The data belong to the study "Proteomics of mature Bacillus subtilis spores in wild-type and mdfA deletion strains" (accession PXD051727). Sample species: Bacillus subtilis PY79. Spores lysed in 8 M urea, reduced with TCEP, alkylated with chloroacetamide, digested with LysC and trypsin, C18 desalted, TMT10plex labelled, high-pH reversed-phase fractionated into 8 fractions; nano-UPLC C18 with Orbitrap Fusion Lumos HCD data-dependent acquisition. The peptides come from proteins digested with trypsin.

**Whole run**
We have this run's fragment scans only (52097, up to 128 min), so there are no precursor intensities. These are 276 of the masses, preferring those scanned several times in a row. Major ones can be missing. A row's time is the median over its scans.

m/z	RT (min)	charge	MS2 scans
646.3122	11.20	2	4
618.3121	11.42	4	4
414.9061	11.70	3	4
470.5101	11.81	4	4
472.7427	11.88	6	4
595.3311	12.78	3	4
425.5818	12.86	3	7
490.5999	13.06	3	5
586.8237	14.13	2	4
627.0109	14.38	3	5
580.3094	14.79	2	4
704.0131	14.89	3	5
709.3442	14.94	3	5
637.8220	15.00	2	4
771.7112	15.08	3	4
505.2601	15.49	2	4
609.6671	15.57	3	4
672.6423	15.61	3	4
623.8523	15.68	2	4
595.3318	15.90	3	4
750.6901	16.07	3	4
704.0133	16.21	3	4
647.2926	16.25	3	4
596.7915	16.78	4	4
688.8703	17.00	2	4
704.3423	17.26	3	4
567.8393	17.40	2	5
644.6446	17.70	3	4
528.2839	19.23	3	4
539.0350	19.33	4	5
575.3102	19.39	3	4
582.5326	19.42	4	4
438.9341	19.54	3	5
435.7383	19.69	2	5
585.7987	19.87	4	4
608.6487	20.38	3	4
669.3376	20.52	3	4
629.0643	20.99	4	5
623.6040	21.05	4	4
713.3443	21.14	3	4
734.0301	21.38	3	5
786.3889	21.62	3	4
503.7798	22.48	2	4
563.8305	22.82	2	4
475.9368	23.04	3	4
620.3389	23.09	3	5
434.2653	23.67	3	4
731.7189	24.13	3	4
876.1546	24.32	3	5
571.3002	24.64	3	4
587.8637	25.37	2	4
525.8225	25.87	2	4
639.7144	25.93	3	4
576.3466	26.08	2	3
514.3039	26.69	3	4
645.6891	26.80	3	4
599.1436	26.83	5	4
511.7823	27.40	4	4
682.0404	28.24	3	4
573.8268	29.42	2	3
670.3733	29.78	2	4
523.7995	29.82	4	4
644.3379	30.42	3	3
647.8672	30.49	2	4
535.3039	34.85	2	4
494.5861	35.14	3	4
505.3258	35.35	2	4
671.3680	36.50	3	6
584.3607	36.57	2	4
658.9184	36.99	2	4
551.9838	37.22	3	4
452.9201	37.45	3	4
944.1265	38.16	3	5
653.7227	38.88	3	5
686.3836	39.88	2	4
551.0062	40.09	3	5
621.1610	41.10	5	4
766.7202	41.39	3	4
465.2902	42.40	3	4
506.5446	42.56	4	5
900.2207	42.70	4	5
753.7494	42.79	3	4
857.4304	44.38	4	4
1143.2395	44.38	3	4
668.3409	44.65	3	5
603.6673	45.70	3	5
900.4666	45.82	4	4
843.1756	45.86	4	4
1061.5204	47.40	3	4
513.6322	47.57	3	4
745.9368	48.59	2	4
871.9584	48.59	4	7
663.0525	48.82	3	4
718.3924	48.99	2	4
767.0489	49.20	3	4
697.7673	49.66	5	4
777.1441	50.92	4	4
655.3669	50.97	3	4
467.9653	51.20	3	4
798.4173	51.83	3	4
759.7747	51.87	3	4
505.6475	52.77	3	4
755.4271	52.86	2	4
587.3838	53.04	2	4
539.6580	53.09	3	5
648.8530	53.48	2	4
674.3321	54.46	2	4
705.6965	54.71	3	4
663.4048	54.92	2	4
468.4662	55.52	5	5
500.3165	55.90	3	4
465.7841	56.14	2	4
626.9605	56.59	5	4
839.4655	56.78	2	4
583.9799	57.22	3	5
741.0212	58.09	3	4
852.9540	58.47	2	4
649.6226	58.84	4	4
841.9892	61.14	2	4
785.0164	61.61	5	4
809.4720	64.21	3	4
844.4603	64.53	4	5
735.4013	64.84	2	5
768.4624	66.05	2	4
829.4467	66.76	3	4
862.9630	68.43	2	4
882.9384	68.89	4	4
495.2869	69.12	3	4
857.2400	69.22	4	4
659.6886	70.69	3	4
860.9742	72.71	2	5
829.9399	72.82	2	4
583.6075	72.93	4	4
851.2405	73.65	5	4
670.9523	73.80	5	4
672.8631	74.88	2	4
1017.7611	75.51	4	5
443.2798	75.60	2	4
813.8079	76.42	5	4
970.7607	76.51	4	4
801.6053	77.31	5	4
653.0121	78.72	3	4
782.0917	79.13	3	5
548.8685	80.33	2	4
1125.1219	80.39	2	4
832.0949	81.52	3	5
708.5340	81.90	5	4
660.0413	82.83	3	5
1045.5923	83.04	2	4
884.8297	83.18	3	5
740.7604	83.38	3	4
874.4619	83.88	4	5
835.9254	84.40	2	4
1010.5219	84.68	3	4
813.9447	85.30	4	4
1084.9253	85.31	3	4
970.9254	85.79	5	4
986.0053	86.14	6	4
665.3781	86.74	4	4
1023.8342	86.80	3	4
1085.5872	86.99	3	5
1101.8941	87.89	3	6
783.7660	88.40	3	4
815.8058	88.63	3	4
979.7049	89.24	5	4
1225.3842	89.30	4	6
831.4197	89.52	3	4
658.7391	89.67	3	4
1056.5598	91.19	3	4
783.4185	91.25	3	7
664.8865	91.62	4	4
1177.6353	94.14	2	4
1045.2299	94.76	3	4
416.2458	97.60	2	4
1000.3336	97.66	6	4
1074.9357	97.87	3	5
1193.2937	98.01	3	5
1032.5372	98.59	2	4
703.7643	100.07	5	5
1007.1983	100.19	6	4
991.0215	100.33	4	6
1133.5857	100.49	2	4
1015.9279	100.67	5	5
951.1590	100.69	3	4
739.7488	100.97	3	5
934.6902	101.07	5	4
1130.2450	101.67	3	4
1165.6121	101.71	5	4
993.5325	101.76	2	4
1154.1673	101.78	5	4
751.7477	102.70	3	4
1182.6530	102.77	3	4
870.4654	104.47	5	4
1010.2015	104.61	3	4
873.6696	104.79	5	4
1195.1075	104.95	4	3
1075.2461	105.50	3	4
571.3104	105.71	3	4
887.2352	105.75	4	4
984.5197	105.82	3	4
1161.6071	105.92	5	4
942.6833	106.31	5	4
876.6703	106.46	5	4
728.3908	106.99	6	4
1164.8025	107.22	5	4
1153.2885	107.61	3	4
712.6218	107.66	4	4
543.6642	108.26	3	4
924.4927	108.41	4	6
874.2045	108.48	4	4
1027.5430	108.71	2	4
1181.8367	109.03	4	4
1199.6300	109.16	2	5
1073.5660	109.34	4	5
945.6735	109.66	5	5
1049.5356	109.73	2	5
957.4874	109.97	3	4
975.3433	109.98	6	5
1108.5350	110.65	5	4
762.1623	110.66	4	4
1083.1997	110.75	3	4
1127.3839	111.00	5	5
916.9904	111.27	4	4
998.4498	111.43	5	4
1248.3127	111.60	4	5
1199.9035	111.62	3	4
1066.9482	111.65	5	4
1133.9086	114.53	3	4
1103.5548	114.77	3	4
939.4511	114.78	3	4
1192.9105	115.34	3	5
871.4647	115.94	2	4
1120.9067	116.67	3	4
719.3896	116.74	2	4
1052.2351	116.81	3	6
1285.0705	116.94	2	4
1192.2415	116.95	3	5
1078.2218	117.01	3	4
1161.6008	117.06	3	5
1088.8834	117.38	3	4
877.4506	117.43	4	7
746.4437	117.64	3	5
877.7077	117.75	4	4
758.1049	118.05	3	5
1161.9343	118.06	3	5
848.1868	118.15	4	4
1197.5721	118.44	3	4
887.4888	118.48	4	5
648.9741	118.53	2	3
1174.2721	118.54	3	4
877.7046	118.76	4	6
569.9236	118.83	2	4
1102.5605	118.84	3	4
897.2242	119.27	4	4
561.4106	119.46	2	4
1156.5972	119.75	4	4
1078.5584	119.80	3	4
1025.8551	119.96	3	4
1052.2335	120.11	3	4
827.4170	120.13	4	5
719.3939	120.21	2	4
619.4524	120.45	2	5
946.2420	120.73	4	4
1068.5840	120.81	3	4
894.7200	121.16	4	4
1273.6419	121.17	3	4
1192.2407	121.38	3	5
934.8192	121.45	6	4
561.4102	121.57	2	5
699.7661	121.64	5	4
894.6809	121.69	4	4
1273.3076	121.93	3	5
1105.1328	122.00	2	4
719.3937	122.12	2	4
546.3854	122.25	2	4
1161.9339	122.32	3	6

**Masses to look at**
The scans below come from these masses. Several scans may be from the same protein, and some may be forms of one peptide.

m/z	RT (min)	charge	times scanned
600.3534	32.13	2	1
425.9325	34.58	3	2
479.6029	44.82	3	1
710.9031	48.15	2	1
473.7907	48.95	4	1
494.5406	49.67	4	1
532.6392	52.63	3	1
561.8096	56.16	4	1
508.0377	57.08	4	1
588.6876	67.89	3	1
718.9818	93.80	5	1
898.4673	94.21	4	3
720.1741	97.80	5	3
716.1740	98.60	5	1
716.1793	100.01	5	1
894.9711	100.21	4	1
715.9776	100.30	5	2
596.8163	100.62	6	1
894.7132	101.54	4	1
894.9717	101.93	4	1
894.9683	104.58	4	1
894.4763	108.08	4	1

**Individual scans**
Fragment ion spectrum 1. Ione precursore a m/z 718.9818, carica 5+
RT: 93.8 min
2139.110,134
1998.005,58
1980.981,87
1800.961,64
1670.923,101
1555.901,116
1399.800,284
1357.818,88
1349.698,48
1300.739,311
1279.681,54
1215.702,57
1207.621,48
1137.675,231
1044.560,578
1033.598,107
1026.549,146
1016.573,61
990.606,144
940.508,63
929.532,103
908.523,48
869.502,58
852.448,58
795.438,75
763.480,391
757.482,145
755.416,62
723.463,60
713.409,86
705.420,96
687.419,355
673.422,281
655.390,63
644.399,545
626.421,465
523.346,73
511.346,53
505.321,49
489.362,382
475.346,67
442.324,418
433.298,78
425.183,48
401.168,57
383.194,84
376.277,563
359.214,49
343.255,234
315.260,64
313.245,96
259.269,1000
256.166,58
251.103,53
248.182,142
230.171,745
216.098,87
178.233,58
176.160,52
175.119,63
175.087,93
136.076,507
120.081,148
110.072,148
Sequences that fit:
1. [TMT6plex]-LVW[Oxidation]LGDDYAALNTNEDGVVYFNIHHIK[TMT6plex]	fairly confident, 90%
Interpreted peaks: 110.072 -> imm H, 120.081 -> imm F, 136.076 -> imm Y, 216.098 -> NT internal, 230.171 -> intact tag, 256.166 -> AAL internal, 315.260 -> a1, 343.255 -> b1, 376.277 -> y1, 401.168 -> LGDD internal, 425.183 -> YFN internal, 442.324 -> b2, 489.362 -> y2, 626.421 -> y3, 644.399 -> b3, 757.482 -> b4, 763.480 -> y4, 929.532 -> b6, 990.606 -> y6, 1026.549 -> b7-18, 1044.560 -> b7, 1137.675 -> y7, 1207.621 -> b8, 1300.739 -> y8, 1349.698 -> b10, 1399.800 -> y9, 1555.901 -> y11, 1670.923 -> y12

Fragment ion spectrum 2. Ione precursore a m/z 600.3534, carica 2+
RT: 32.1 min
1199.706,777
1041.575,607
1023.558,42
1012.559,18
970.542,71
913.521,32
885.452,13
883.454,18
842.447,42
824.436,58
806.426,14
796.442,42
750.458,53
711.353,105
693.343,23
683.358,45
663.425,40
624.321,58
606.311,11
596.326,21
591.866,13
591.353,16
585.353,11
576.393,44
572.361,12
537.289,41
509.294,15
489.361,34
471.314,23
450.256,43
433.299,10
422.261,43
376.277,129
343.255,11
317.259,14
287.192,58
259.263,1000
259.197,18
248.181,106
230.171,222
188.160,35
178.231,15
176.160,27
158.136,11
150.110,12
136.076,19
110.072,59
Sequences that fit:
1. [TMT6plex]-GYSSSIK[TMT6plex]	confident, 99%
Interpreted peaks: 136.076 -> imm Y, 230.171 -> intact tag, 259.197 -> a1, 287.192 -> b1, 376.277 -> y1, 422.261 -> a2, 450.256 -> b2, 489.361 -> y2, 509.294 -> a3, 537.289 -> b3, 576.393 -> y3, 591.353 -> prec-18^2, 596.326 -> a4, 606.311 -> b4-18, 624.321 -> b4, 663.425 -> y4, 683.358 -> a5, 693.343 -> b5-18, 711.353 -> b5, 750.458 -> y5, 796.442 -> a6, 806.426 -> b6-18, 824.436 -> b6, 913.521 -> y6, 1199.706 -> prec

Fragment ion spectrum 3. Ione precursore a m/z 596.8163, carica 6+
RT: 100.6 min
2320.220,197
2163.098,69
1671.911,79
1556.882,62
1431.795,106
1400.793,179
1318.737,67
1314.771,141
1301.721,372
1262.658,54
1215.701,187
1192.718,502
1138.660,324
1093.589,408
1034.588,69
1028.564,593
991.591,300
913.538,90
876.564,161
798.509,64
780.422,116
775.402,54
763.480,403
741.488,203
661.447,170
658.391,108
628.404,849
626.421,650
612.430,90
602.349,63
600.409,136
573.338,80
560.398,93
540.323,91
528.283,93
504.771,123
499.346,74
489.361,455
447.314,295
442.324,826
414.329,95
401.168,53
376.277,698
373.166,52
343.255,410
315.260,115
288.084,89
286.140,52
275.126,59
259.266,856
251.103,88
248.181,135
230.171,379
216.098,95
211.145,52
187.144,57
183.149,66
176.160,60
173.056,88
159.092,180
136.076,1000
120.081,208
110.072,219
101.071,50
Against scan 1, the neutral mass is about 15.02 Da lighter. The peaks in common include that scan's b1, b2, y1, y2, y3 and y4.
Sequences that fit:
1. [TMT6plex]-LVWLGDDYAALNTNEDGVVYFN[Deamidated]IHHIK[TMT6plex]	confident, 99%
Interpreted peaks: 110.072 -> imm H, 120.081 -> imm F, 136.076 -> imm Y, 159.092 -> imm W, 173.056 -> GD internal, 216.098 -> NT internal, 230.171 -> intact tag, 275.126 -> HH internal, 286.140 -> LGD internal, 288.084 -> GDD internal, 315.260 -> a1, 343.255 -> b1, 376.277 -> y1, 401.168 -> LGDD internal, 414.329 -> a2, 442.324 -> b2, 489.361 -> y2, 600.409 -> a3, 626.421 -> y3, 628.404 -> b3, 741.488 -> b4, 763.480 -> y4, 798.509 -> b5, 876.564 -> y5, 913.538 -> b6, 991.591 -> y6, 1028.564 -> b7, 1138.660 -> y7, 1262.658 -> b9, 1301.721 -> y8, 1400.793 -> y9, 1556.882 -> y11, 1671.911 -> y12

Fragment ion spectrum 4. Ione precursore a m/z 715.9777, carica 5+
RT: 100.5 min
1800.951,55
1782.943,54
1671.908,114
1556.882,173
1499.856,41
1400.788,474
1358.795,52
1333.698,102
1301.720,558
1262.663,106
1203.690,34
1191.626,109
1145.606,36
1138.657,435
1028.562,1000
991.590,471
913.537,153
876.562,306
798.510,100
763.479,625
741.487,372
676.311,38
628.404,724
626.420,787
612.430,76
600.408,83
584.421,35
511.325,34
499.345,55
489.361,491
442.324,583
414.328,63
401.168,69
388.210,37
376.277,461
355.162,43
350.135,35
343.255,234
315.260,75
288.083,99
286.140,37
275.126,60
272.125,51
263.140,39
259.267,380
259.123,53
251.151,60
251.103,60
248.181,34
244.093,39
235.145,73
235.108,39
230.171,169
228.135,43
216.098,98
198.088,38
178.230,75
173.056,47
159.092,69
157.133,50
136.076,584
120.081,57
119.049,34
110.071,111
Same neutral mass as scan 3, at another charge and at about the same time. Recurring here: scan 3's y4, y5, y6, y7, y8, y9, y11 and y12.
Sequences that fit:
1. [TMT6plex]-LVWLGDDYAALNTNEDGVVYFN[Deamidated]IHHIK[TMT6plex]	confident, 99%
Interpreted peaks: 110.071 -> imm H, 120.081 -> imm F, 136.076 -> imm Y, 159.092 -> imm W, 173.056 -> GD internal, 198.088 -> NT-18 internal, 216.098 -> NT internal, 228.135 -> LN internal, 230.171 -> intact tag, 235.108 -> YA internal, 235.145 -> VY-28 internal, 244.093 -> NE internal, 251.151 -> IH internal, 263.140 -> VY internal, 272.125 -> DGV internal, 275.126 -> HH internal, 286.140 -> LGD internal, 288.083 -> GDD internal, 315.260 -> a1, 343.255 -> b1, 350.135 -> DYA internal, 376.277 -> y1, 388.210 -> IHH internal, 401.168 -> LGDD internal, 414.328 -> a2, 442.324 -> b2, 489.361 -> y2, 600.408 -> a3, 626.420 -> y3, 628.404 -> b3, 741.487 -> b4, 763.479 -> y4, 798.510 -> b5, 876.562 -> y5, 913.537 -> b6, 991.590 -> y6, 1028.562 -> b7, 1138.657 -> y7, 1191.626 -> b8, 1262.663 -> b9, 1301.720 -> y8, 1333.698 -> b10, 1400.788 -> y9, 1499.856 -> y10, 1556.882 -> y11, 1671.908 -> y12, 1782.943 -> y13-18, 1800.951 -> y13

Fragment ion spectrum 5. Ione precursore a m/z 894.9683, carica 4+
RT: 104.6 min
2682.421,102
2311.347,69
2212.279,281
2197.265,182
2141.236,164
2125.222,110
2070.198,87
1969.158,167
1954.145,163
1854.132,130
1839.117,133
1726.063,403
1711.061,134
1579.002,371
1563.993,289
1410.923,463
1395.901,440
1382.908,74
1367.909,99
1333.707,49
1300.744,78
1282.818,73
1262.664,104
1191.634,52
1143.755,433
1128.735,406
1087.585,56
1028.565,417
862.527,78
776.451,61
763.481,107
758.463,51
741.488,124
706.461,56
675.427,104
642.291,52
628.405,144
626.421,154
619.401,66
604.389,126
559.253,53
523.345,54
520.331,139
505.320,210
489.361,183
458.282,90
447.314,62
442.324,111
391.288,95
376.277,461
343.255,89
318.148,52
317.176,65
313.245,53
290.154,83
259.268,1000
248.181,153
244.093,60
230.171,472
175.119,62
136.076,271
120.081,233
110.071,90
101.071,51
Sequences that fit:
1. [TMT6plex]-LVWLGDDYAALN[Deamidated]TNEDGVVYFNIHHIK[TMT6plex] isolated at M+1	doubtful, 35%
2. [TMT6plex]-LVWLGDDYAALNTN[Deamidated]EDGVVYFNIHHIK[TMT6plex] isolated at M+1	doubtful, 35%
3. [TMT6plex]-LVWLGDDYAALN[Deamidated]TN[Deamidated]EDGVVYFNIHHIK[TMT6plex]	doubtful, 15%
The extra dalton could be deamidation or an isotope peak.
Interpreted peaks, taking the likeliest candidate: 110.071 -> imm H, 120.081 -> imm F, 136.076 -> imm Y, 230.171 -> intact tag, 343.255 -> b1, 376.277 -> y1, 442.324 -> b2, 489.361 -> y2, 626.421 -> y3, 628.405 -> b3, 741.488 -> b4, 763.481 -> y4, 1028.565 -> b7, 1191.634 -> b8, 1262.664 -> b9, 1300.744 -> y8, 1333.707 -> b10

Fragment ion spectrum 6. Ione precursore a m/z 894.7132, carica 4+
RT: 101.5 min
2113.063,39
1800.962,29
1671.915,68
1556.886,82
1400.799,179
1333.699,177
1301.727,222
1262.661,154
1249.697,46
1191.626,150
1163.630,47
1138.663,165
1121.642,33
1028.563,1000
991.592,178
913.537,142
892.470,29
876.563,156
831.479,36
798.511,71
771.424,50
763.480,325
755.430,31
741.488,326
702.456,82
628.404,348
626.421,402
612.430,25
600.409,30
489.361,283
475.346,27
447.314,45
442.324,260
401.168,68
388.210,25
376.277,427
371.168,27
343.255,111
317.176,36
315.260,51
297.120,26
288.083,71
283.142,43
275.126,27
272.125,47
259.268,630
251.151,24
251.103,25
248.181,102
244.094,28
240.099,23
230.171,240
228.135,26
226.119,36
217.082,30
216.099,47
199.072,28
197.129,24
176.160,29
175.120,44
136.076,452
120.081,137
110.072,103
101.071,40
The same neutral mass as scan 4, at another charge. Shared peaks include scan 4's y5, y6, y7, y8, y9, y11, y12 and y13.
Sequences that fit:
1. [TMT6plex]-LVWLGDDYAALNTNEDGVVYFN[Deamidated]IHHIK[TMT6plex]	fairly confident, 90%
Interpreted peaks: 110.072 -> imm H, 120.081 -> imm F, 136.076 -> imm Y, 216.099 -> NT internal, 228.135 -> LN internal, 230.171 -> intact tag, 244.094 -> NE internal, 251.151 -> IH internal, 272.125 -> DGV internal, 275.126 -> HH internal, 288.083 -> GDD internal, 315.260 -> a1, 343.255 -> b1, 376.277 -> y1, 388.210 -> IHH internal, 401.168 -> LGDD internal, 442.324 -> b2, 489.361 -> y2, 600.409 -> a3, 626.421 -> y3, 628.404 -> b3, 741.488 -> b4, 763.480 -> y4, 798.511 -> b5, 876.563 -> y5, 892.470 -> y13-17^2, 913.537 -> b6, 991.592 -> y6, 1028.563 -> b7, 1121.642 -> y7-17, 1138.663 -> y7, 1163.630 -> a8, 1191.626 -> b8, 1262.661 -> b9, 1301.727 -> y8, 1333.699 -> b10, 1400.799 -> y9, 1556.886 -> y11, 1671.915 -> y12, 1800.962 -> y13, 2113.063 -> y16-17

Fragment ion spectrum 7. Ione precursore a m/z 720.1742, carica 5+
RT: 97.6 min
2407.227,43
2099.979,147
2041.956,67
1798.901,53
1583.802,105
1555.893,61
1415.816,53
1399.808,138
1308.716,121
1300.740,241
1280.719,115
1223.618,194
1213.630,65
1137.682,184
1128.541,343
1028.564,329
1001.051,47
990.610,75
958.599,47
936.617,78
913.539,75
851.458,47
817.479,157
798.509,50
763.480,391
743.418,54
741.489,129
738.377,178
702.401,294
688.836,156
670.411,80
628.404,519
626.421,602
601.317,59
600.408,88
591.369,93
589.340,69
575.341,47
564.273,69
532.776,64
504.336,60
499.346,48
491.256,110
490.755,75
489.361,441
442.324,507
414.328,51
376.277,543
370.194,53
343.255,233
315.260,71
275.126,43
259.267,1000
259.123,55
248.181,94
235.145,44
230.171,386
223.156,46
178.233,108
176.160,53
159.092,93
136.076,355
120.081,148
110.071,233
Relative to scan 1, the neutral mass is about 5.96 Da heavier. The peaks in common include that scan's y2, y3, y4, y6, y7, y8, y9 and y11.
Sequences that fit:
1. [TMT6plex]-LVWLGDDYAALNTNEDGVVYFNIHHIK[TMT6plex] with a sodium ion in place of a proton (+21.982 Da) (unlocalised)	fairly confident, 90%
Interpreted peaks: 110.071 -> imm H, 120.081 -> imm F, 136.076 -> imm Y, 159.092 -> imm W, 230.171 -> intact tag, 275.126 -> HH internal, 315.260 -> a1, 343.255 -> b1, 376.277 -> y1, 414.328 -> a2, 442.324 -> b2, 489.361 -> y2, 600.408 -> a3, 626.421 -> y3, 628.404 -> b3, 741.489 -> b4, 763.480 -> y4, 798.509 -> b5, 913.539 -> b6, 990.610 -> y6, 1137.682 -> y7, 1300.740 -> y8, 1399.808 -> y9, 1555.893 -> y11

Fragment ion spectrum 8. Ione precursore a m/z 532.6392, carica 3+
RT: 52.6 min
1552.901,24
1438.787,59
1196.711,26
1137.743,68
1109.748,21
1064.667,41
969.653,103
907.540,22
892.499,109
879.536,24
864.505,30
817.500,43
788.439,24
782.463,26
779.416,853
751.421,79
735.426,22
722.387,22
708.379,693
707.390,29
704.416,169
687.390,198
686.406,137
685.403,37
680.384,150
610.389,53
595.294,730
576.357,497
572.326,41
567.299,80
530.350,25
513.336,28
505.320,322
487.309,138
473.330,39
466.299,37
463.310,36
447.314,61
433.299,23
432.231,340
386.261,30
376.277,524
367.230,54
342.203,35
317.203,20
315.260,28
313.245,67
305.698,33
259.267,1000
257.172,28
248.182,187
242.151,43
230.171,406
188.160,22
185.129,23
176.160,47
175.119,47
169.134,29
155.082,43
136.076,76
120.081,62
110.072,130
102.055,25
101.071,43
Sequences that fit:
1. [TMT6plex]-SDYIALQAEK[TMT6plex]	confident, 99%
Interpreted peaks: 101.071 -> imm Q, 102.055 -> imm E, 136.076 -> imm Y, 185.129 -> IA internal, 230.171 -> intact tag, 242.151 -> LQ internal, 317.203 -> b1, 376.277 -> y1, 432.231 -> b2, 487.309 -> y2-18, 505.320 -> y2, 567.299 -> a3, 576.357 -> y3, 595.294 -> b3, 680.384 -> a4, 686.406 -> y4-18, 687.390 -> y4-17, 704.416 -> y4, 708.379 -> b4, 751.421 -> a5, 779.416 -> b5, 817.500 -> y5, 864.505 -> a6, 892.499 -> b6

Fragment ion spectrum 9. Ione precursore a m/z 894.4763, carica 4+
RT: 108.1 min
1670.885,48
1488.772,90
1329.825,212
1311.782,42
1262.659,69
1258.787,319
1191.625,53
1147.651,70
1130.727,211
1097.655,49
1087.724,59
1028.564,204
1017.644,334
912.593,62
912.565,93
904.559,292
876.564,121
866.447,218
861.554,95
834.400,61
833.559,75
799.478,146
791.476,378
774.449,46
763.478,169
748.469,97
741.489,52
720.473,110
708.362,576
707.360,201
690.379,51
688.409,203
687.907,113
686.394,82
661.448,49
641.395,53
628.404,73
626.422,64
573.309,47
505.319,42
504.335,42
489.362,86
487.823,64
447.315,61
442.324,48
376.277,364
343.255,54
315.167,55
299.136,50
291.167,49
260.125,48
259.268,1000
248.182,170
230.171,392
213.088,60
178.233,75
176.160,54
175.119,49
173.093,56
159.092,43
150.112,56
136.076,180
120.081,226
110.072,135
Against scan 6, the neutral mass is about 0.95 Da lighter. Shared peaks include scan 6's b7, b8, b9, y1, y2, y3, y4 and y5.
Sequences that fit:
1. [TMT6plex]-LVWLGDDYAALNTNEDGVVYFNIHHIK[TMT6plex]	fairly confident, 90%
Interpreted peaks: 110.072 -> imm H, 120.081 -> imm F, 136.076 -> imm Y, 159.092 -> imm W, 230.171 -> intact tag, 343.255 -> b1, 376.277 -> y1, 442.324 -> b2, 489.362 -> y2, 626.422 -> y3, 628.404 -> b3, 741.489 -> b4, 763.478 -> y4, 876.564 -> y5, 1028.564 -> b7, 1191.625 -> b8, 1262.659 -> b9

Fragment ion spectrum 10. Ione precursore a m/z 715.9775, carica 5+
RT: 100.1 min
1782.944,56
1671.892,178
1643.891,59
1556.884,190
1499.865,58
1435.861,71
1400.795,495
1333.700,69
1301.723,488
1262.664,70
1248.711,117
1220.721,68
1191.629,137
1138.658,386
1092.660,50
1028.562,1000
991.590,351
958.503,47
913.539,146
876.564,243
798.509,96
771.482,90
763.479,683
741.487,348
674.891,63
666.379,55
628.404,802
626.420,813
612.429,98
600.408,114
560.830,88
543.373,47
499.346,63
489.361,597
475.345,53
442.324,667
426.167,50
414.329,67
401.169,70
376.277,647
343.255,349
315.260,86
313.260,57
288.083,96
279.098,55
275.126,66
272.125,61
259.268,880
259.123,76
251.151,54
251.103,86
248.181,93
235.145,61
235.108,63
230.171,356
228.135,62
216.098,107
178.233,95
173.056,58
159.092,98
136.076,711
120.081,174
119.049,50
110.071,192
The same precursor as scan 4 and at about the same time. The peaks in common include scan 4's y4, y5, y6, y7, y8, y9, y10 and y11.
Sequences that fit:
1. [TMT6plex]-LVWLGDDYAALNTNEDGVVYFN[Deamidated]IHHIK[TMT6plex]	confident, 99%
Interpreted peaks: 110.071 -> imm H, 120.081 -> imm F, 136.076 -> imm Y, 159.092 -> imm W, 173.056 -> GD internal, 216.098 -> NT internal, 228.135 -> LN internal, 230.171 -> intact tag, 235.108 -> YA internal, 251.103 -> DY-28 internal, 251.151 -> IH internal, 272.125 -> DGV internal, 275.126 -> HH internal, 279.098 -> DY internal, 288.083 -> GDD internal, 315.260 -> a1, 343.255 -> b1, 376.277 -> y1, 401.169 -> LGDD internal, 414.329 -> a2, 426.167 -> YFN[Deamidated] internal, 442.324 -> b2, 489.361 -> y2, 600.408 -> a3, 626.420 -> y3, 628.404 -> b3, 741.487 -> b4, 763.479 -> y4, 798.509 -> b5, 876.564 -> y5, 913.539 -> b6, 991.590 -> y6, 1028.562 -> b7, 1138.658 -> y7, 1191.629 -> b8, 1262.664 -> b9, 1301.723 -> y8, 1333.700 -> b10, 1400.795 -> y9, 1499.865 -> y10, 1556.884 -> y11, 1782.944 -> y13-18

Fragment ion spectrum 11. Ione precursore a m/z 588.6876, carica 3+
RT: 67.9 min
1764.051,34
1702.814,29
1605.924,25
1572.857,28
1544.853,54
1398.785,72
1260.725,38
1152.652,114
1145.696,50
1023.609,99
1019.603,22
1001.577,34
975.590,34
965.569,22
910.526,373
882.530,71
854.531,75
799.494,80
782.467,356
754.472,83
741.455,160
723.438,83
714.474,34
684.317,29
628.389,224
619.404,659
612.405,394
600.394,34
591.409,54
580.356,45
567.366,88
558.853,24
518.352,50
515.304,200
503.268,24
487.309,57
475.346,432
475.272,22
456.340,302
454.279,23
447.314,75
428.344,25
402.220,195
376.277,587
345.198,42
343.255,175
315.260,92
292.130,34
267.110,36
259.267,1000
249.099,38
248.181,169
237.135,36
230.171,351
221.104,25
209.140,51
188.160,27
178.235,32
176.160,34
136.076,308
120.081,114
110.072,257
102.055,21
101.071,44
Sequences that fit:
1. [TMT6plex]-IIYYQLEHVK[TMT6plex]	confident, 99%
Interpreted peaks: 101.071 -> imm Q, 102.055 -> imm E, 110.072 -> imm H, 136.076 -> imm Y, 209.140 -> HV-28 internal, 230.171 -> intact tag, 237.135 -> HV internal, 249.099 -> EH-18 internal, 267.110 -> EH internal, 292.130 -> YQ internal, 315.260 -> a1, 343.255 -> b1, 376.277 -> y1, 428.344 -> a2, 456.340 -> b2, 475.346 -> y2, 591.409 -> a3, 612.405 -> y3, 619.404 -> b3, 723.438 -> y4-18, 741.455 -> y4, 754.472 -> a4, 782.467 -> b4, 854.531 -> y5, 882.530 -> prec^2, 910.526 -> b5, 965.569 -> y6-17, 1023.609 -> b6, 1152.652 -> b7, 1764.051 -> prec

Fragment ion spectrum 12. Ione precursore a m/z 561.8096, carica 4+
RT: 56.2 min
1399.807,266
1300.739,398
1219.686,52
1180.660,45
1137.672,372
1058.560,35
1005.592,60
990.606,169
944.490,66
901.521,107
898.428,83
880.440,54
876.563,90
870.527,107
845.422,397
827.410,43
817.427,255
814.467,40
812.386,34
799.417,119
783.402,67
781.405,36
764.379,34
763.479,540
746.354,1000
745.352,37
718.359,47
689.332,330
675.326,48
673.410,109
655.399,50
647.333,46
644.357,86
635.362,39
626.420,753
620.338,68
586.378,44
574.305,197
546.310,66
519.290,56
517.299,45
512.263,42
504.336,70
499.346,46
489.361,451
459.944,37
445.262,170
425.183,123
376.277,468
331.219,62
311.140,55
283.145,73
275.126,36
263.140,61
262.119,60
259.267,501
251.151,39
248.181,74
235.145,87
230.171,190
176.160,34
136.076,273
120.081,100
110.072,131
Against scan 9, the neutral mass is about 1330.67 Da lighter. Shared peaks include scan 9's y1, y2, y3, y4 and y5.
Sequences that fit:
1. [TMT6plex]-TNEDGVVYFNIHHIK[TMT6plex]	confident, 99%
Interpreted peaks: 110.072 -> imm H, 120.081 -> imm F, 136.076 -> imm Y, 230.171 -> intact tag, 235.145 -> VY-28 internal, 251.151 -> IH internal, 262.119 -> FN internal, 263.140 -> VY internal, 275.126 -> HH internal, 283.145 -> YF-28 internal, 311.140 -> YF internal, 331.219 -> b1, 376.277 -> y1, 425.183 -> YFN internal, 445.262 -> b2, 489.361 -> y2, 512.263 -> FNIH internal, 546.310 -> a3, 574.305 -> b3, 626.420 -> y3, 689.332 -> b4, 718.359 -> a5, 746.354 -> b5, 763.479 -> y4, 817.427 -> a6, 827.410 -> b6-18, 845.422 -> b6, 876.563 -> y5, 944.490 -> b7, 990.606 -> y6, 1137.672 -> y7, 1300.739 -> y8, 1399.807 -> y9

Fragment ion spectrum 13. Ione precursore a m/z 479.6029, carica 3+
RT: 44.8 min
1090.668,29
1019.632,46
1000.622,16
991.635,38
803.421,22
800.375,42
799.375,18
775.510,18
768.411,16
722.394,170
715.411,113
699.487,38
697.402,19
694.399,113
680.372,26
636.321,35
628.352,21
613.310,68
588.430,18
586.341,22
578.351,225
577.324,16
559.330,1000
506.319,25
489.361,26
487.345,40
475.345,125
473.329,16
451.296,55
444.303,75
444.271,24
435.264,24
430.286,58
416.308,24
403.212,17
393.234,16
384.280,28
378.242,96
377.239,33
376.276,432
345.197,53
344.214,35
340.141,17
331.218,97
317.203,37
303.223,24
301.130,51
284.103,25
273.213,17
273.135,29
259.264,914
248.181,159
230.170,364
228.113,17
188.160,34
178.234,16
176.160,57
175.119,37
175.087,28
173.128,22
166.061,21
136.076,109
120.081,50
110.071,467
Sequences that fit:
1. [TMT6plex]-TIDYHW[Oxidation]K[TMT6plex]	leaning, 75%
Interpreted peaks: 110.071 -> imm H, 136.076 -> imm Y, 230.170 -> intact tag, 273.135 -> YH-28 internal, 301.130 -> YH internal, 303.223 -> a1, 331.218 -> b1, 340.141 -> HW[Oxidation] internal, 376.276 -> y1, 416.308 -> a2, 444.303 -> b2, 559.330 -> b3, 578.351 -> y2, 694.399 -> a4, 697.402 -> y3-18, 715.411 -> y3, 722.394 -> b4

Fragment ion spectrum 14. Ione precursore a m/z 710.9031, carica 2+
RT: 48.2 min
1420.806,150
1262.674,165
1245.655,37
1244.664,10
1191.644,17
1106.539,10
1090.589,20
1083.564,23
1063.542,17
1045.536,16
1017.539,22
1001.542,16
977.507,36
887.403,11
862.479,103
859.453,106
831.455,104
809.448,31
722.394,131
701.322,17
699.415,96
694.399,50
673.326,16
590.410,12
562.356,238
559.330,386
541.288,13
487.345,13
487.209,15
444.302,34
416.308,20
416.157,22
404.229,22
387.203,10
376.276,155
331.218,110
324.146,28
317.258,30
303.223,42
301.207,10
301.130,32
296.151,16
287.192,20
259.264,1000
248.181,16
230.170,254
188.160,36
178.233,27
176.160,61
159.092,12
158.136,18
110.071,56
Sequences that fit:
1. [TMT6plex]-TIDYHWK[TMT6plex]	confident, 99%
Interpreted peaks: 110.071 -> imm H, 159.092 -> imm W, 230.170 -> intact tag, 303.223 -> a1, 331.218 -> b1, 376.276 -> y1, 416.157 -> DYH internal, 416.308 -> a2, 444.302 -> b2, 487.209 -> YHW internal, 559.330 -> b3, 562.356 -> y2, 694.399 -> a4, 699.415 -> y3, 722.394 -> b4, 831.455 -> a5, 859.453 -> b5, 862.479 -> y4, 977.507 -> y5, 1017.539 -> a6, 1045.536 -> b6, 1090.589 -> y6, 1420.806 -> prec

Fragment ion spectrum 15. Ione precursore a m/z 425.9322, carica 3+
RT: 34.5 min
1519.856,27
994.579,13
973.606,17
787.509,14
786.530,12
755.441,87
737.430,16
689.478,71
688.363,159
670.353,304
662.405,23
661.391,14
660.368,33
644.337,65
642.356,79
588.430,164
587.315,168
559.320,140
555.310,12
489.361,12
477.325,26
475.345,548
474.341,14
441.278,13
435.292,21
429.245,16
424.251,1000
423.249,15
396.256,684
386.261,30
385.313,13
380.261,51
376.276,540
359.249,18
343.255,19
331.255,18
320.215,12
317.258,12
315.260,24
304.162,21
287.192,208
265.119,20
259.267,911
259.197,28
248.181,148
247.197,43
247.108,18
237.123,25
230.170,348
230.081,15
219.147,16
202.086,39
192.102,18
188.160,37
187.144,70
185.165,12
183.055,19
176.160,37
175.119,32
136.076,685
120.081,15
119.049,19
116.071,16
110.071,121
Sequences that fit:
1. [TMT6plex]-GHYTIVK[TMT6plex]	confident, 99%
Interpreted peaks: 110.071 -> imm H, 136.076 -> imm Y, 230.170 -> intact tag, 237.123 -> YT-28 internal, 247.108 -> YT-18 internal, 259.197 -> a1, 265.119 -> YT internal, 287.192 -> b1, 359.249 -> y1-17, 376.276 -> y1, 396.256 -> a2, 424.251 -> b2, 475.345 -> y2, 559.320 -> a3, 587.315 -> b3, 588.430 -> y3, 660.368 -> a4, 670.353 -> b4-18, 688.363 -> b4, 689.478 -> y4

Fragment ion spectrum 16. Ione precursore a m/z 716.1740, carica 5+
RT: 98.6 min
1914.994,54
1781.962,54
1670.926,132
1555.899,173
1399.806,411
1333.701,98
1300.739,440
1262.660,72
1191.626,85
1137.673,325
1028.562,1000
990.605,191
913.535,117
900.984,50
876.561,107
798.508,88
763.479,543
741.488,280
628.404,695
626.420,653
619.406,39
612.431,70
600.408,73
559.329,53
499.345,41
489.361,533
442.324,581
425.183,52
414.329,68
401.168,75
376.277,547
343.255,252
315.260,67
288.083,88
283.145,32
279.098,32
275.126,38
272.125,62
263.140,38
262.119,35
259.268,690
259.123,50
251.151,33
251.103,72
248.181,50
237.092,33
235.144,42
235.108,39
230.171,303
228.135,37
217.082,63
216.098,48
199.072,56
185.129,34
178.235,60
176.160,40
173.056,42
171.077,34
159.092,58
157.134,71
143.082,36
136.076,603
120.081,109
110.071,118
Relative to scan 3, this peptide measures about 0.98 Da heavier. The peaks in common include scan 3's b6, b7, b9, y1, y2, y3, y4 and y5.
Sequences that fit:
1. [TMT6plex]-LVWLGDDYAALN[Deamidated]TN[Deamidated]EDGVVYFNIHHIK[TMT6plex]	leaning, 70%
2. [TMT6plex]-LVWLGDDYAALNTN[Deamidated]EDGVVYFNIHHIK[TMT6plex] isolated at M+1	doubtful, 20%
3. [TMT6plex]-LVWLGDDYAALN[Deamidated]TNEDGVVYFNIHHIK[TMT6plex] isolated at M+1	doubtful, 5%
The extra dalton could be deamidation or an isotope peak.
Interpreted peaks, taking the likeliest candidate: 110.071 -> imm H, 120.081 -> imm F, 136.076 -> imm Y, 143.082 -> AA internal, 157.134 -> AL-28 internal, 159.092 -> imm W, 173.056 -> GD internal, 185.129 -> AL internal, 199.072 -> N[Deamidated]T-18 internal, 217.082 -> N[Deamidated]T internal, 228.135 -> NI internal, 230.171 -> intact tag, 235.108 -> YA internal, 235.144 -> VY-28 internal, 251.103 -> DY-28 internal, 251.151 -> IH internal, 262.119 -> FN internal, 263.140 -> VY internal, 272.125 -> DGV internal, 275.126 -> HH internal, 279.098 -> DY internal, 288.083 -> GDD internal, 315.260 -> a1, 343.255 -> b1, 376.277 -> y1, 401.168 -> LGDD internal, 414.329 -> a2, 425.183 -> YFN internal, 442.324 -> b2, 489.361 -> y2, 600.408 -> a3, 626.420 -> y3, 628.404 -> b3, 741.488 -> b4, 763.479 -> y4, 798.508 -> b5, 876.561 -> y5, 913.535 -> b6, 990.605 -> y6, 1028.562 -> b7, 1137.673 -> y7, 1191.626 -> b8, 1262.660 -> b9, 1300.739 -> y8, 1333.701 -> b10, 1399.806 -> y9, 1555.899 -> y11, 1670.926 -> y12, 1781.962 -> y13-18, 1914.994 -> y14

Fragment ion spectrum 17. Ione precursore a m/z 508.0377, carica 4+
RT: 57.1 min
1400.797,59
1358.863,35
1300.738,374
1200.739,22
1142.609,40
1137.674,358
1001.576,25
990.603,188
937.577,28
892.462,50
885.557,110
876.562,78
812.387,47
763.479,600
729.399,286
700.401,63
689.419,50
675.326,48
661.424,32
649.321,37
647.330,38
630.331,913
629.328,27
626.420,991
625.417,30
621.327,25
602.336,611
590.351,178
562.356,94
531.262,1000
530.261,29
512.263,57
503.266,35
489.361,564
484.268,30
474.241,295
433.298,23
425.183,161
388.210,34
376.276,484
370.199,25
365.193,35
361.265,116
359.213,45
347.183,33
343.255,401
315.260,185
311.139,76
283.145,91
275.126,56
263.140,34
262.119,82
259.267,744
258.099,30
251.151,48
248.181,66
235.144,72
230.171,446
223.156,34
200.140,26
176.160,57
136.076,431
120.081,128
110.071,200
Compared with scan 12, the neutral mass is about 215.09 Da lighter. Shared peaks include that scan's y1, y2, y3, y4, y5, y6, y7 and y8. Shifted by that mass: scan 12's b3 to 359.213 (b1 here), b4 to 474.241 (b2 here), b5 to 531.262 (b3 here), b6 to 630.331 (b4 here), b7 to 729.399 (b5 here).
Sequences that fit:
1. [TMT6plex]-EDGVVYFNIHHIK[TMT6plex]	confident, 99%
Interpreted peaks: 110.071 -> imm H, 120.081 -> imm F, 136.076 -> imm Y, 223.156 -> IH-28 internal, 230.171 -> intact tag, 235.144 -> VY-28 internal, 251.151 -> IH internal, 262.119 -> FN internal, 263.140 -> VY internal, 275.126 -> HH internal, 283.145 -> YF-28 internal, 311.139 -> YF internal, 359.213 -> b1, 365.193 -> NIH internal, 376.276 -> y1, 388.210 -> IHH internal, 425.183 -> YFN internal, 474.241 -> b2, 489.361 -> y2, 503.266 -> a3, 512.263 -> FNIH internal, 531.262 -> b3, 602.336 -> a4, 626.420 -> y3, 630.331 -> b4, 700.401 -> y9^2, 729.399 -> b5, 763.479 -> y4, 876.562 -> y5, 892.462 -> b6, 990.603 -> y6, 1137.674 -> y7, 1300.738 -> y8

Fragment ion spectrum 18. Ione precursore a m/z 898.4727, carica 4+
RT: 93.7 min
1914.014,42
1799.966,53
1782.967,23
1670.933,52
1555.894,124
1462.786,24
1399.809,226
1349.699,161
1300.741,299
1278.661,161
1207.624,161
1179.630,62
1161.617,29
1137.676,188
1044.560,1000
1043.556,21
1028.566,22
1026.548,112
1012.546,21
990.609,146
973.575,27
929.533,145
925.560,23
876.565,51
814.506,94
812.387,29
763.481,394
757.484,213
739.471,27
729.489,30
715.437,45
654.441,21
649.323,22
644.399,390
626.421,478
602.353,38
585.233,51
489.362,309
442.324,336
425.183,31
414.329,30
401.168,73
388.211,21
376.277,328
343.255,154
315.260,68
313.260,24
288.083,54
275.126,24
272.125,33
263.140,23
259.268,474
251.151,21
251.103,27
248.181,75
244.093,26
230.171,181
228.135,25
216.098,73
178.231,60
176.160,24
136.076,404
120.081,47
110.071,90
The same neutral mass as scan 1, in a different charge state and at about the same time. Shared peaks include that scan's y3, y4, y6, y7, y8, y9, y11 and y12.
Sequences that fit:
1. [TMT6plex]-LVW[Oxidation]LGDDYAALNTNEDGVVYFNIHHIK[TMT6plex]	fairly confident, 90%
Interpreted peaks: 110.071 -> imm H, 120.081 -> imm F, 136.076 -> imm Y, 216.098 -> NT internal, 228.135 -> LN internal, 230.171 -> intact tag, 244.093 -> NE internal, 251.151 -> IH internal, 263.140 -> VY internal, 272.125 -> DGV internal, 275.126 -> HH internal, 288.083 -> GDD internal, 315.260 -> a1, 343.255 -> b1, 376.277 -> y1, 388.211 -> IHH internal, 401.168 -> LGDD internal, 414.329 -> a2, 425.183 -> YFN internal, 442.324 -> b2, 489.362 -> y2, 626.421 -> y3, 644.399 -> b3, 729.489 -> a4, 739.471 -> b4-18, 757.484 -> b4, 763.481 -> y4, 814.506 -> b5, 876.565 -> y5, 929.533 -> b6, 973.575 -> y6-17, 990.609 -> y6, 1026.548 -> b7-18, 1044.560 -> b7, 1137.676 -> y7, 1179.630 -> a8, 1207.624 -> b8, 1278.661 -> b9, 1300.741 -> y8, 1349.699 -> b10, 1399.809 -> y9, 1462.786 -> b11, 1555.894 -> y11, 1670.933 -> y12, 1799.966 -> y13, 1914.014 -> y14

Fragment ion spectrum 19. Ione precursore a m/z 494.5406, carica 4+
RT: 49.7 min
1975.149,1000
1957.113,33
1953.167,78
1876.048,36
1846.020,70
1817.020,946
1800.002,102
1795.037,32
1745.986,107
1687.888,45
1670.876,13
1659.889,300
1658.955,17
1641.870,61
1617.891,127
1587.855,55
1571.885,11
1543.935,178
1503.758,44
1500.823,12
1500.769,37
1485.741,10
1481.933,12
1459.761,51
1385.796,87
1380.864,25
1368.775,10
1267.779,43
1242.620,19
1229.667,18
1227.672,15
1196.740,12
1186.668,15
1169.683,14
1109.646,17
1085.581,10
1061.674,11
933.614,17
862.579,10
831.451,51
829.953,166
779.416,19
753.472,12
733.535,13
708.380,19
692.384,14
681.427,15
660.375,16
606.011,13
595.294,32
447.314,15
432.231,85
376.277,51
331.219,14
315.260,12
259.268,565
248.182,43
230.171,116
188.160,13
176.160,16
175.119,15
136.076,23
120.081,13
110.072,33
Sequences that fit: no confident match

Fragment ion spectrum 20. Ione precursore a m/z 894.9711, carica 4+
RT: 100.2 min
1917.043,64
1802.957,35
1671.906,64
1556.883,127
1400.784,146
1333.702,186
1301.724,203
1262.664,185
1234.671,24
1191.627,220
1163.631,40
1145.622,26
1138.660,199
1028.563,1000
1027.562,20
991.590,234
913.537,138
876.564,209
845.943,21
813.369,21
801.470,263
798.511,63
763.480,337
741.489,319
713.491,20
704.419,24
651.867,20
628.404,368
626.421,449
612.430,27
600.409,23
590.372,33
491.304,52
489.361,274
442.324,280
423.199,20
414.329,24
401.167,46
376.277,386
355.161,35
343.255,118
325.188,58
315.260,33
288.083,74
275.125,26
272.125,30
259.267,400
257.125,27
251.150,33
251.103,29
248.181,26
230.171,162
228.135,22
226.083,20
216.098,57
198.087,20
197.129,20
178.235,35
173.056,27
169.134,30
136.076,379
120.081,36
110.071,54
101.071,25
Sequences that fit:
1. [TMT6plex]-LVWLGDDYAALNTNEDGVVYFN[Deamidated]IHHIK[TMT6plex] isolated at M+1	fairly confident, 85%
Interpreted peaks: 110.071 -> imm H, 120.081 -> imm F, 136.076 -> imm Y, 173.056 -> GD internal, 198.087 -> NT-18 internal, 216.098 -> NT internal, 228.135 -> LN internal, 230.171 -> intact tag, 251.150 -> IH internal, 272.125 -> DGV internal, 275.125 -> HH internal, 288.083 -> GDD internal, 315.260 -> a1, 343.255 -> b1, 376.277 -> y1, 401.167 -> LGDD internal, 414.329 -> a2, 442.324 -> b2, 489.361 -> y2, 600.409 -> a3, 626.421 -> y3, 628.404 -> b3, 713.491 -> a4, 741.489 -> b4, 763.480 -> y4, 798.511 -> b5, 876.564 -> y5, 913.537 -> b6, 991.590 -> y6, 1028.563 -> b7, 1138.660 -> y7, 1163.631 -> a8, 1191.627 -> b8, 1234.671 -> a9, 1262.664 -> b9, 1301.724 -> y8, 1333.702 -> b10, 1400.784 -> y9, 1556.883 -> y11, 1671.906 -> y12

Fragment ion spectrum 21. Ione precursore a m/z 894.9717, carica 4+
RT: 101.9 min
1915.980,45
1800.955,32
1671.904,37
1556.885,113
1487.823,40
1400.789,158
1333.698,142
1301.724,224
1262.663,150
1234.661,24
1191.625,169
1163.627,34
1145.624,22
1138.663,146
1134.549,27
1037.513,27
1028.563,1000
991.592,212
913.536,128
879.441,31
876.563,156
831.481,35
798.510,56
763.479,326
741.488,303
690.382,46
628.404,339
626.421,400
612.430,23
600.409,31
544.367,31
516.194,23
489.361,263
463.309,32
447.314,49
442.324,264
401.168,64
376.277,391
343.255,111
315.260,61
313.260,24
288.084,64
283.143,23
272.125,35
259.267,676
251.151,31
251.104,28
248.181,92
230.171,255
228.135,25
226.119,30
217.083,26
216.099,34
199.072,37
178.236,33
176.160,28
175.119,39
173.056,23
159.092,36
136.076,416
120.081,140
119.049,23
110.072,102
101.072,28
Sequences that fit:
1. [TMT6plex]-LVWLGDDYAALNTNEDGVVYFN[Deamidated]IHHIK[TMT6plex] isolated at M+1	leaning, 75%
2. [TMT6plex]-LVWLGDDYAALNTN[Deamidated]EDGVVYFN[Deamidated]IHHIK[TMT6plex]	doubtful, 10%
The extra dalton could be deamidation or an isotope peak.
Interpreted peaks, taking the likeliest candidate: 110.072 -> imm H, 120.081 -> imm F, 136.076 -> imm Y, 159.092 -> imm W, 173.056 -> GD internal, 216.099 -> NT internal, 228.135 -> LN internal, 230.171 -> intact tag, 251.151 -> IH internal, 272.125 -> DGV internal, 288.084 -> GDD internal, 315.260 -> a1, 343.255 -> b1, 376.277 -> y1, 401.168 -> LGDD internal, 442.324 -> b2, 489.361 -> y2, 600.409 -> a3, 626.421 -> y3, 628.404 -> b3, 741.488 -> b4, 763.479 -> y4, 798.510 -> b5, 876.563 -> y5, 913.536 -> b6, 991.592 -> y6, 1028.563 -> b7, 1138.663 -> y7, 1163.627 -> a8, 1191.625 -> b8, 1262.663 -> b9, 1301.724 -> y8, 1333.698 -> b10, 1400.789 -> y9, 1556.885 -> y11, 1671.904 -> y12, 1800.955 -> y13

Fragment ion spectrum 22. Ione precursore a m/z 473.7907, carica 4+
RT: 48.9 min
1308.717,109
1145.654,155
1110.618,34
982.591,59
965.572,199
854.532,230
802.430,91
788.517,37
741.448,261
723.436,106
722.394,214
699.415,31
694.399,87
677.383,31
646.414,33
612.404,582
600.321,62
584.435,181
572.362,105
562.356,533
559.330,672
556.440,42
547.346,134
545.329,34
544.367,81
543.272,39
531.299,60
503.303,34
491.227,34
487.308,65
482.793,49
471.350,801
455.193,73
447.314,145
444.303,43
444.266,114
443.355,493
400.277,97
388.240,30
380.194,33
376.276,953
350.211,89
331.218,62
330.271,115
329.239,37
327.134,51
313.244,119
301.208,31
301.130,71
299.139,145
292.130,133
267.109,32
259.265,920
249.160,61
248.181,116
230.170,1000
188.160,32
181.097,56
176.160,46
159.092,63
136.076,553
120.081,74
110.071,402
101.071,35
Relative to scan 11, the neutral mass is about 128.09 Da heavier. The peaks in common include that scan's y1, y3, y4 and y5. Moved by the same mass: scan 11's b1 to 471.350 (b2 here), b2 to 584.435 (b3 here).
Sequences that fit:
1. K[TMT6plex]IIYYQLEHVK[TMT6plex]	leaning, 80%
2. [TMT6plex]-KIIYYQLEHVK[TMT6plex]	doubtful, 15%
Localization is not certain.
Interpreted peaks, taking the likeliest candidate: 101.071 -> imm Q, 110.071 -> imm H, 136.076 -> imm Y, 230.170 -> intact tag, 267.109 -> EH internal, 292.130 -> YQ internal, 299.139 -> YY-28 internal, 327.134 -> YY internal, 330.271 -> a1, 376.276 -> y1, 380.194 -> LEH internal, 443.355 -> a2, 455.193 -> YYQ internal, 471.350 -> b2, 482.793 -> y6-18^2, 556.440 -> a3, 584.435 -> b3, 612.404 -> y3, 723.436 -> y4-18, 741.448 -> y4, 854.532 -> y5, 965.572 -> y6-17, 982.591 -> y6, 1145.654 -> y7, 1308.717 -> y8

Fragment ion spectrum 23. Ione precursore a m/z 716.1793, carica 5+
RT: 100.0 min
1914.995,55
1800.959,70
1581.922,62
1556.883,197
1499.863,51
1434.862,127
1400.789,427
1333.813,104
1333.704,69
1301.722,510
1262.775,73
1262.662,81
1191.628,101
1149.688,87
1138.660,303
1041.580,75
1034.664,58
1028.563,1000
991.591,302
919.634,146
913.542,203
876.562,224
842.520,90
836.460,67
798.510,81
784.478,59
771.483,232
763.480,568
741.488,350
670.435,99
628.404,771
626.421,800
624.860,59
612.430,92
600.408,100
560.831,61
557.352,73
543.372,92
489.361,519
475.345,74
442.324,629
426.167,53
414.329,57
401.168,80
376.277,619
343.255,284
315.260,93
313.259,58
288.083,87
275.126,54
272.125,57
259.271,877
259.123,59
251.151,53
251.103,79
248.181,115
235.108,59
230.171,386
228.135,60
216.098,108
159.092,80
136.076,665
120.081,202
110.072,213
Sequences that fit:
1. [TMT6plex]-LVWLGDDYAALNTNEDGVVYFN[Deamidated]IHHIK[TMT6plex] isolated at M+1	fairly confident, 85%
Interpreted peaks: 110.072 -> imm H, 120.081 -> imm F, 136.076 -> imm Y, 159.092 -> imm W, 216.098 -> NT internal, 228.135 -> LN internal, 230.171 -> intact tag, 235.108 -> YA internal, 251.151 -> IH internal, 272.125 -> DGV internal, 275.126 -> HH internal, 288.083 -> GDD internal, 315.260 -> a1, 343.255 -> b1, 376.277 -> y1, 401.168 -> LGDD internal, 414.329 -> a2, 426.167 -> YFN[Deamidated] internal, 442.324 -> b2, 489.361 -> y2, 600.408 -> a3, 626.421 -> y3, 628.404 -> b3, 741.488 -> b4, 763.480 -> y4, 798.510 -> b5, 836.460 -> y12^2, 876.562 -> y5, 913.542 -> b6, 991.591 -> y6, 1028.563 -> b7, 1138.660 -> y7, 1191.628 -> b8, 1262.662 -> b9, 1301.722 -> y8, 1333.704 -> b10, 1400.789 -> y9, 1499.863 -> y10, 1556.883 -> y11, 1800.959 -> y13, 1914.995 -> y14

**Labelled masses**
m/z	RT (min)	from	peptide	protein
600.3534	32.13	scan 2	[TMT6plex]-GYSSSIK[TMT6plex]	cotB
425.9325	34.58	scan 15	[TMT6plex]-GHYTIVK[TMT6plex]	cotB
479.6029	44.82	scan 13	[TMT6plex]-TIDYHW[Oxidation]K[TMT6plex] (uncertain)	cotB, if the peptide is right
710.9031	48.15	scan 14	[TMT6plex]-TIDYHWK[TMT6plex]	cotB
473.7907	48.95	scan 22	K[TMT6plex]IIYYQLEHVK[TMT6plex] (site uncertain)	cotB
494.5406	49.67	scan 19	unassigned	-
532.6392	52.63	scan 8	[TMT6plex]-SDYIALQAEK[TMT6plex]	cotB
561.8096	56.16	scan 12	[TMT6plex]-TNEDGVVYFNIHHIK[TMT6plex]	cotB
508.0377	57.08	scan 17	[TMT6plex]-EDGVVYFNIHHIK[TMT6plex]	cotB
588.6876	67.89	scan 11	[TMT6plex]-IIYYQLEHVK[TMT6plex]	cotB
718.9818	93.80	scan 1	[TMT6plex]-LVW[Oxidation]LGDDYAALNTNEDGVVYFNIHHIK[TMT6plex]	cotB
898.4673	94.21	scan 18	[TMT6plex]-LVW[Oxidation]LGDDYAALNTNEDGVVYFNIHHIK[TMT6plex]	cotB
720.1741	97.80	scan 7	[TMT6plex]-LVWLGDDYAALNTNEDGVVYFNIHHIK[TMT6plex], carrying a sodium ion in place of a proton (+21.982 Da) at an undetermined site	cotB
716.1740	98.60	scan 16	[TMT6plex]-LVWLGDDYAALN[Deamidated]TN[Deamidated]EDGVVYFNIHHIK[TMT6plex] (uncertain)	cotB
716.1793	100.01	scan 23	[TMT6plex]-LVWLGDDYAALNTNEDGVVYFN[Deamidated]IHHIK[TMT6plex] isolated at M+1	cotB
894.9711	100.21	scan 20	[TMT6plex]-LVWLGDDYAALNTNEDGVVYFN[Deamidated]IHHIK[TMT6plex] isolated at M+1	cotB
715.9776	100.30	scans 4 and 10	[TMT6plex]-LVWLGDDYAALNTNEDGVVYFN[Deamidated]IHHIK[TMT6plex]	cotB
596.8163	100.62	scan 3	[TMT6plex]-LVWLGDDYAALNTNEDGVVYFN[Deamidated]IHHIK[TMT6plex]	cotB
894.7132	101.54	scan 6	[TMT6plex]-LVWLGDDYAALNTNEDGVVYFN[Deamidated]IHHIK[TMT6plex]	cotB
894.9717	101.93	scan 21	[TMT6plex]-LVWLGDDYAALNTNEDGVVYFN[Deamidated]IHHIK[TMT6plex] isolated at M+1 (uncertain)	cotB
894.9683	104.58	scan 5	[TMT6plex]-LVWLGDDYAALN[Deamidated]TNEDGVVYFNIHHIK[TMT6plex] isolated at M+1 (uncertain)	cotB
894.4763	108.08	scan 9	[TMT6plex]-LVWLGDDYAALNTNEDGVVYFNIHHIK[TMT6plex]	cotB

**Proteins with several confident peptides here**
- Scans 1, 2, 3, 4, 5, 6, 7, 8, 9, 10, 11, 12, 14, 15, 16, 17, 18, 20, 21, 22 and 23: 9 peptides of Spore coat protein B (cotB, P07789). These scans cover residues 47-67, 117-143, 200-206, 348-354 and 371-377 of its 380 residues. Scan 13 may belong here too.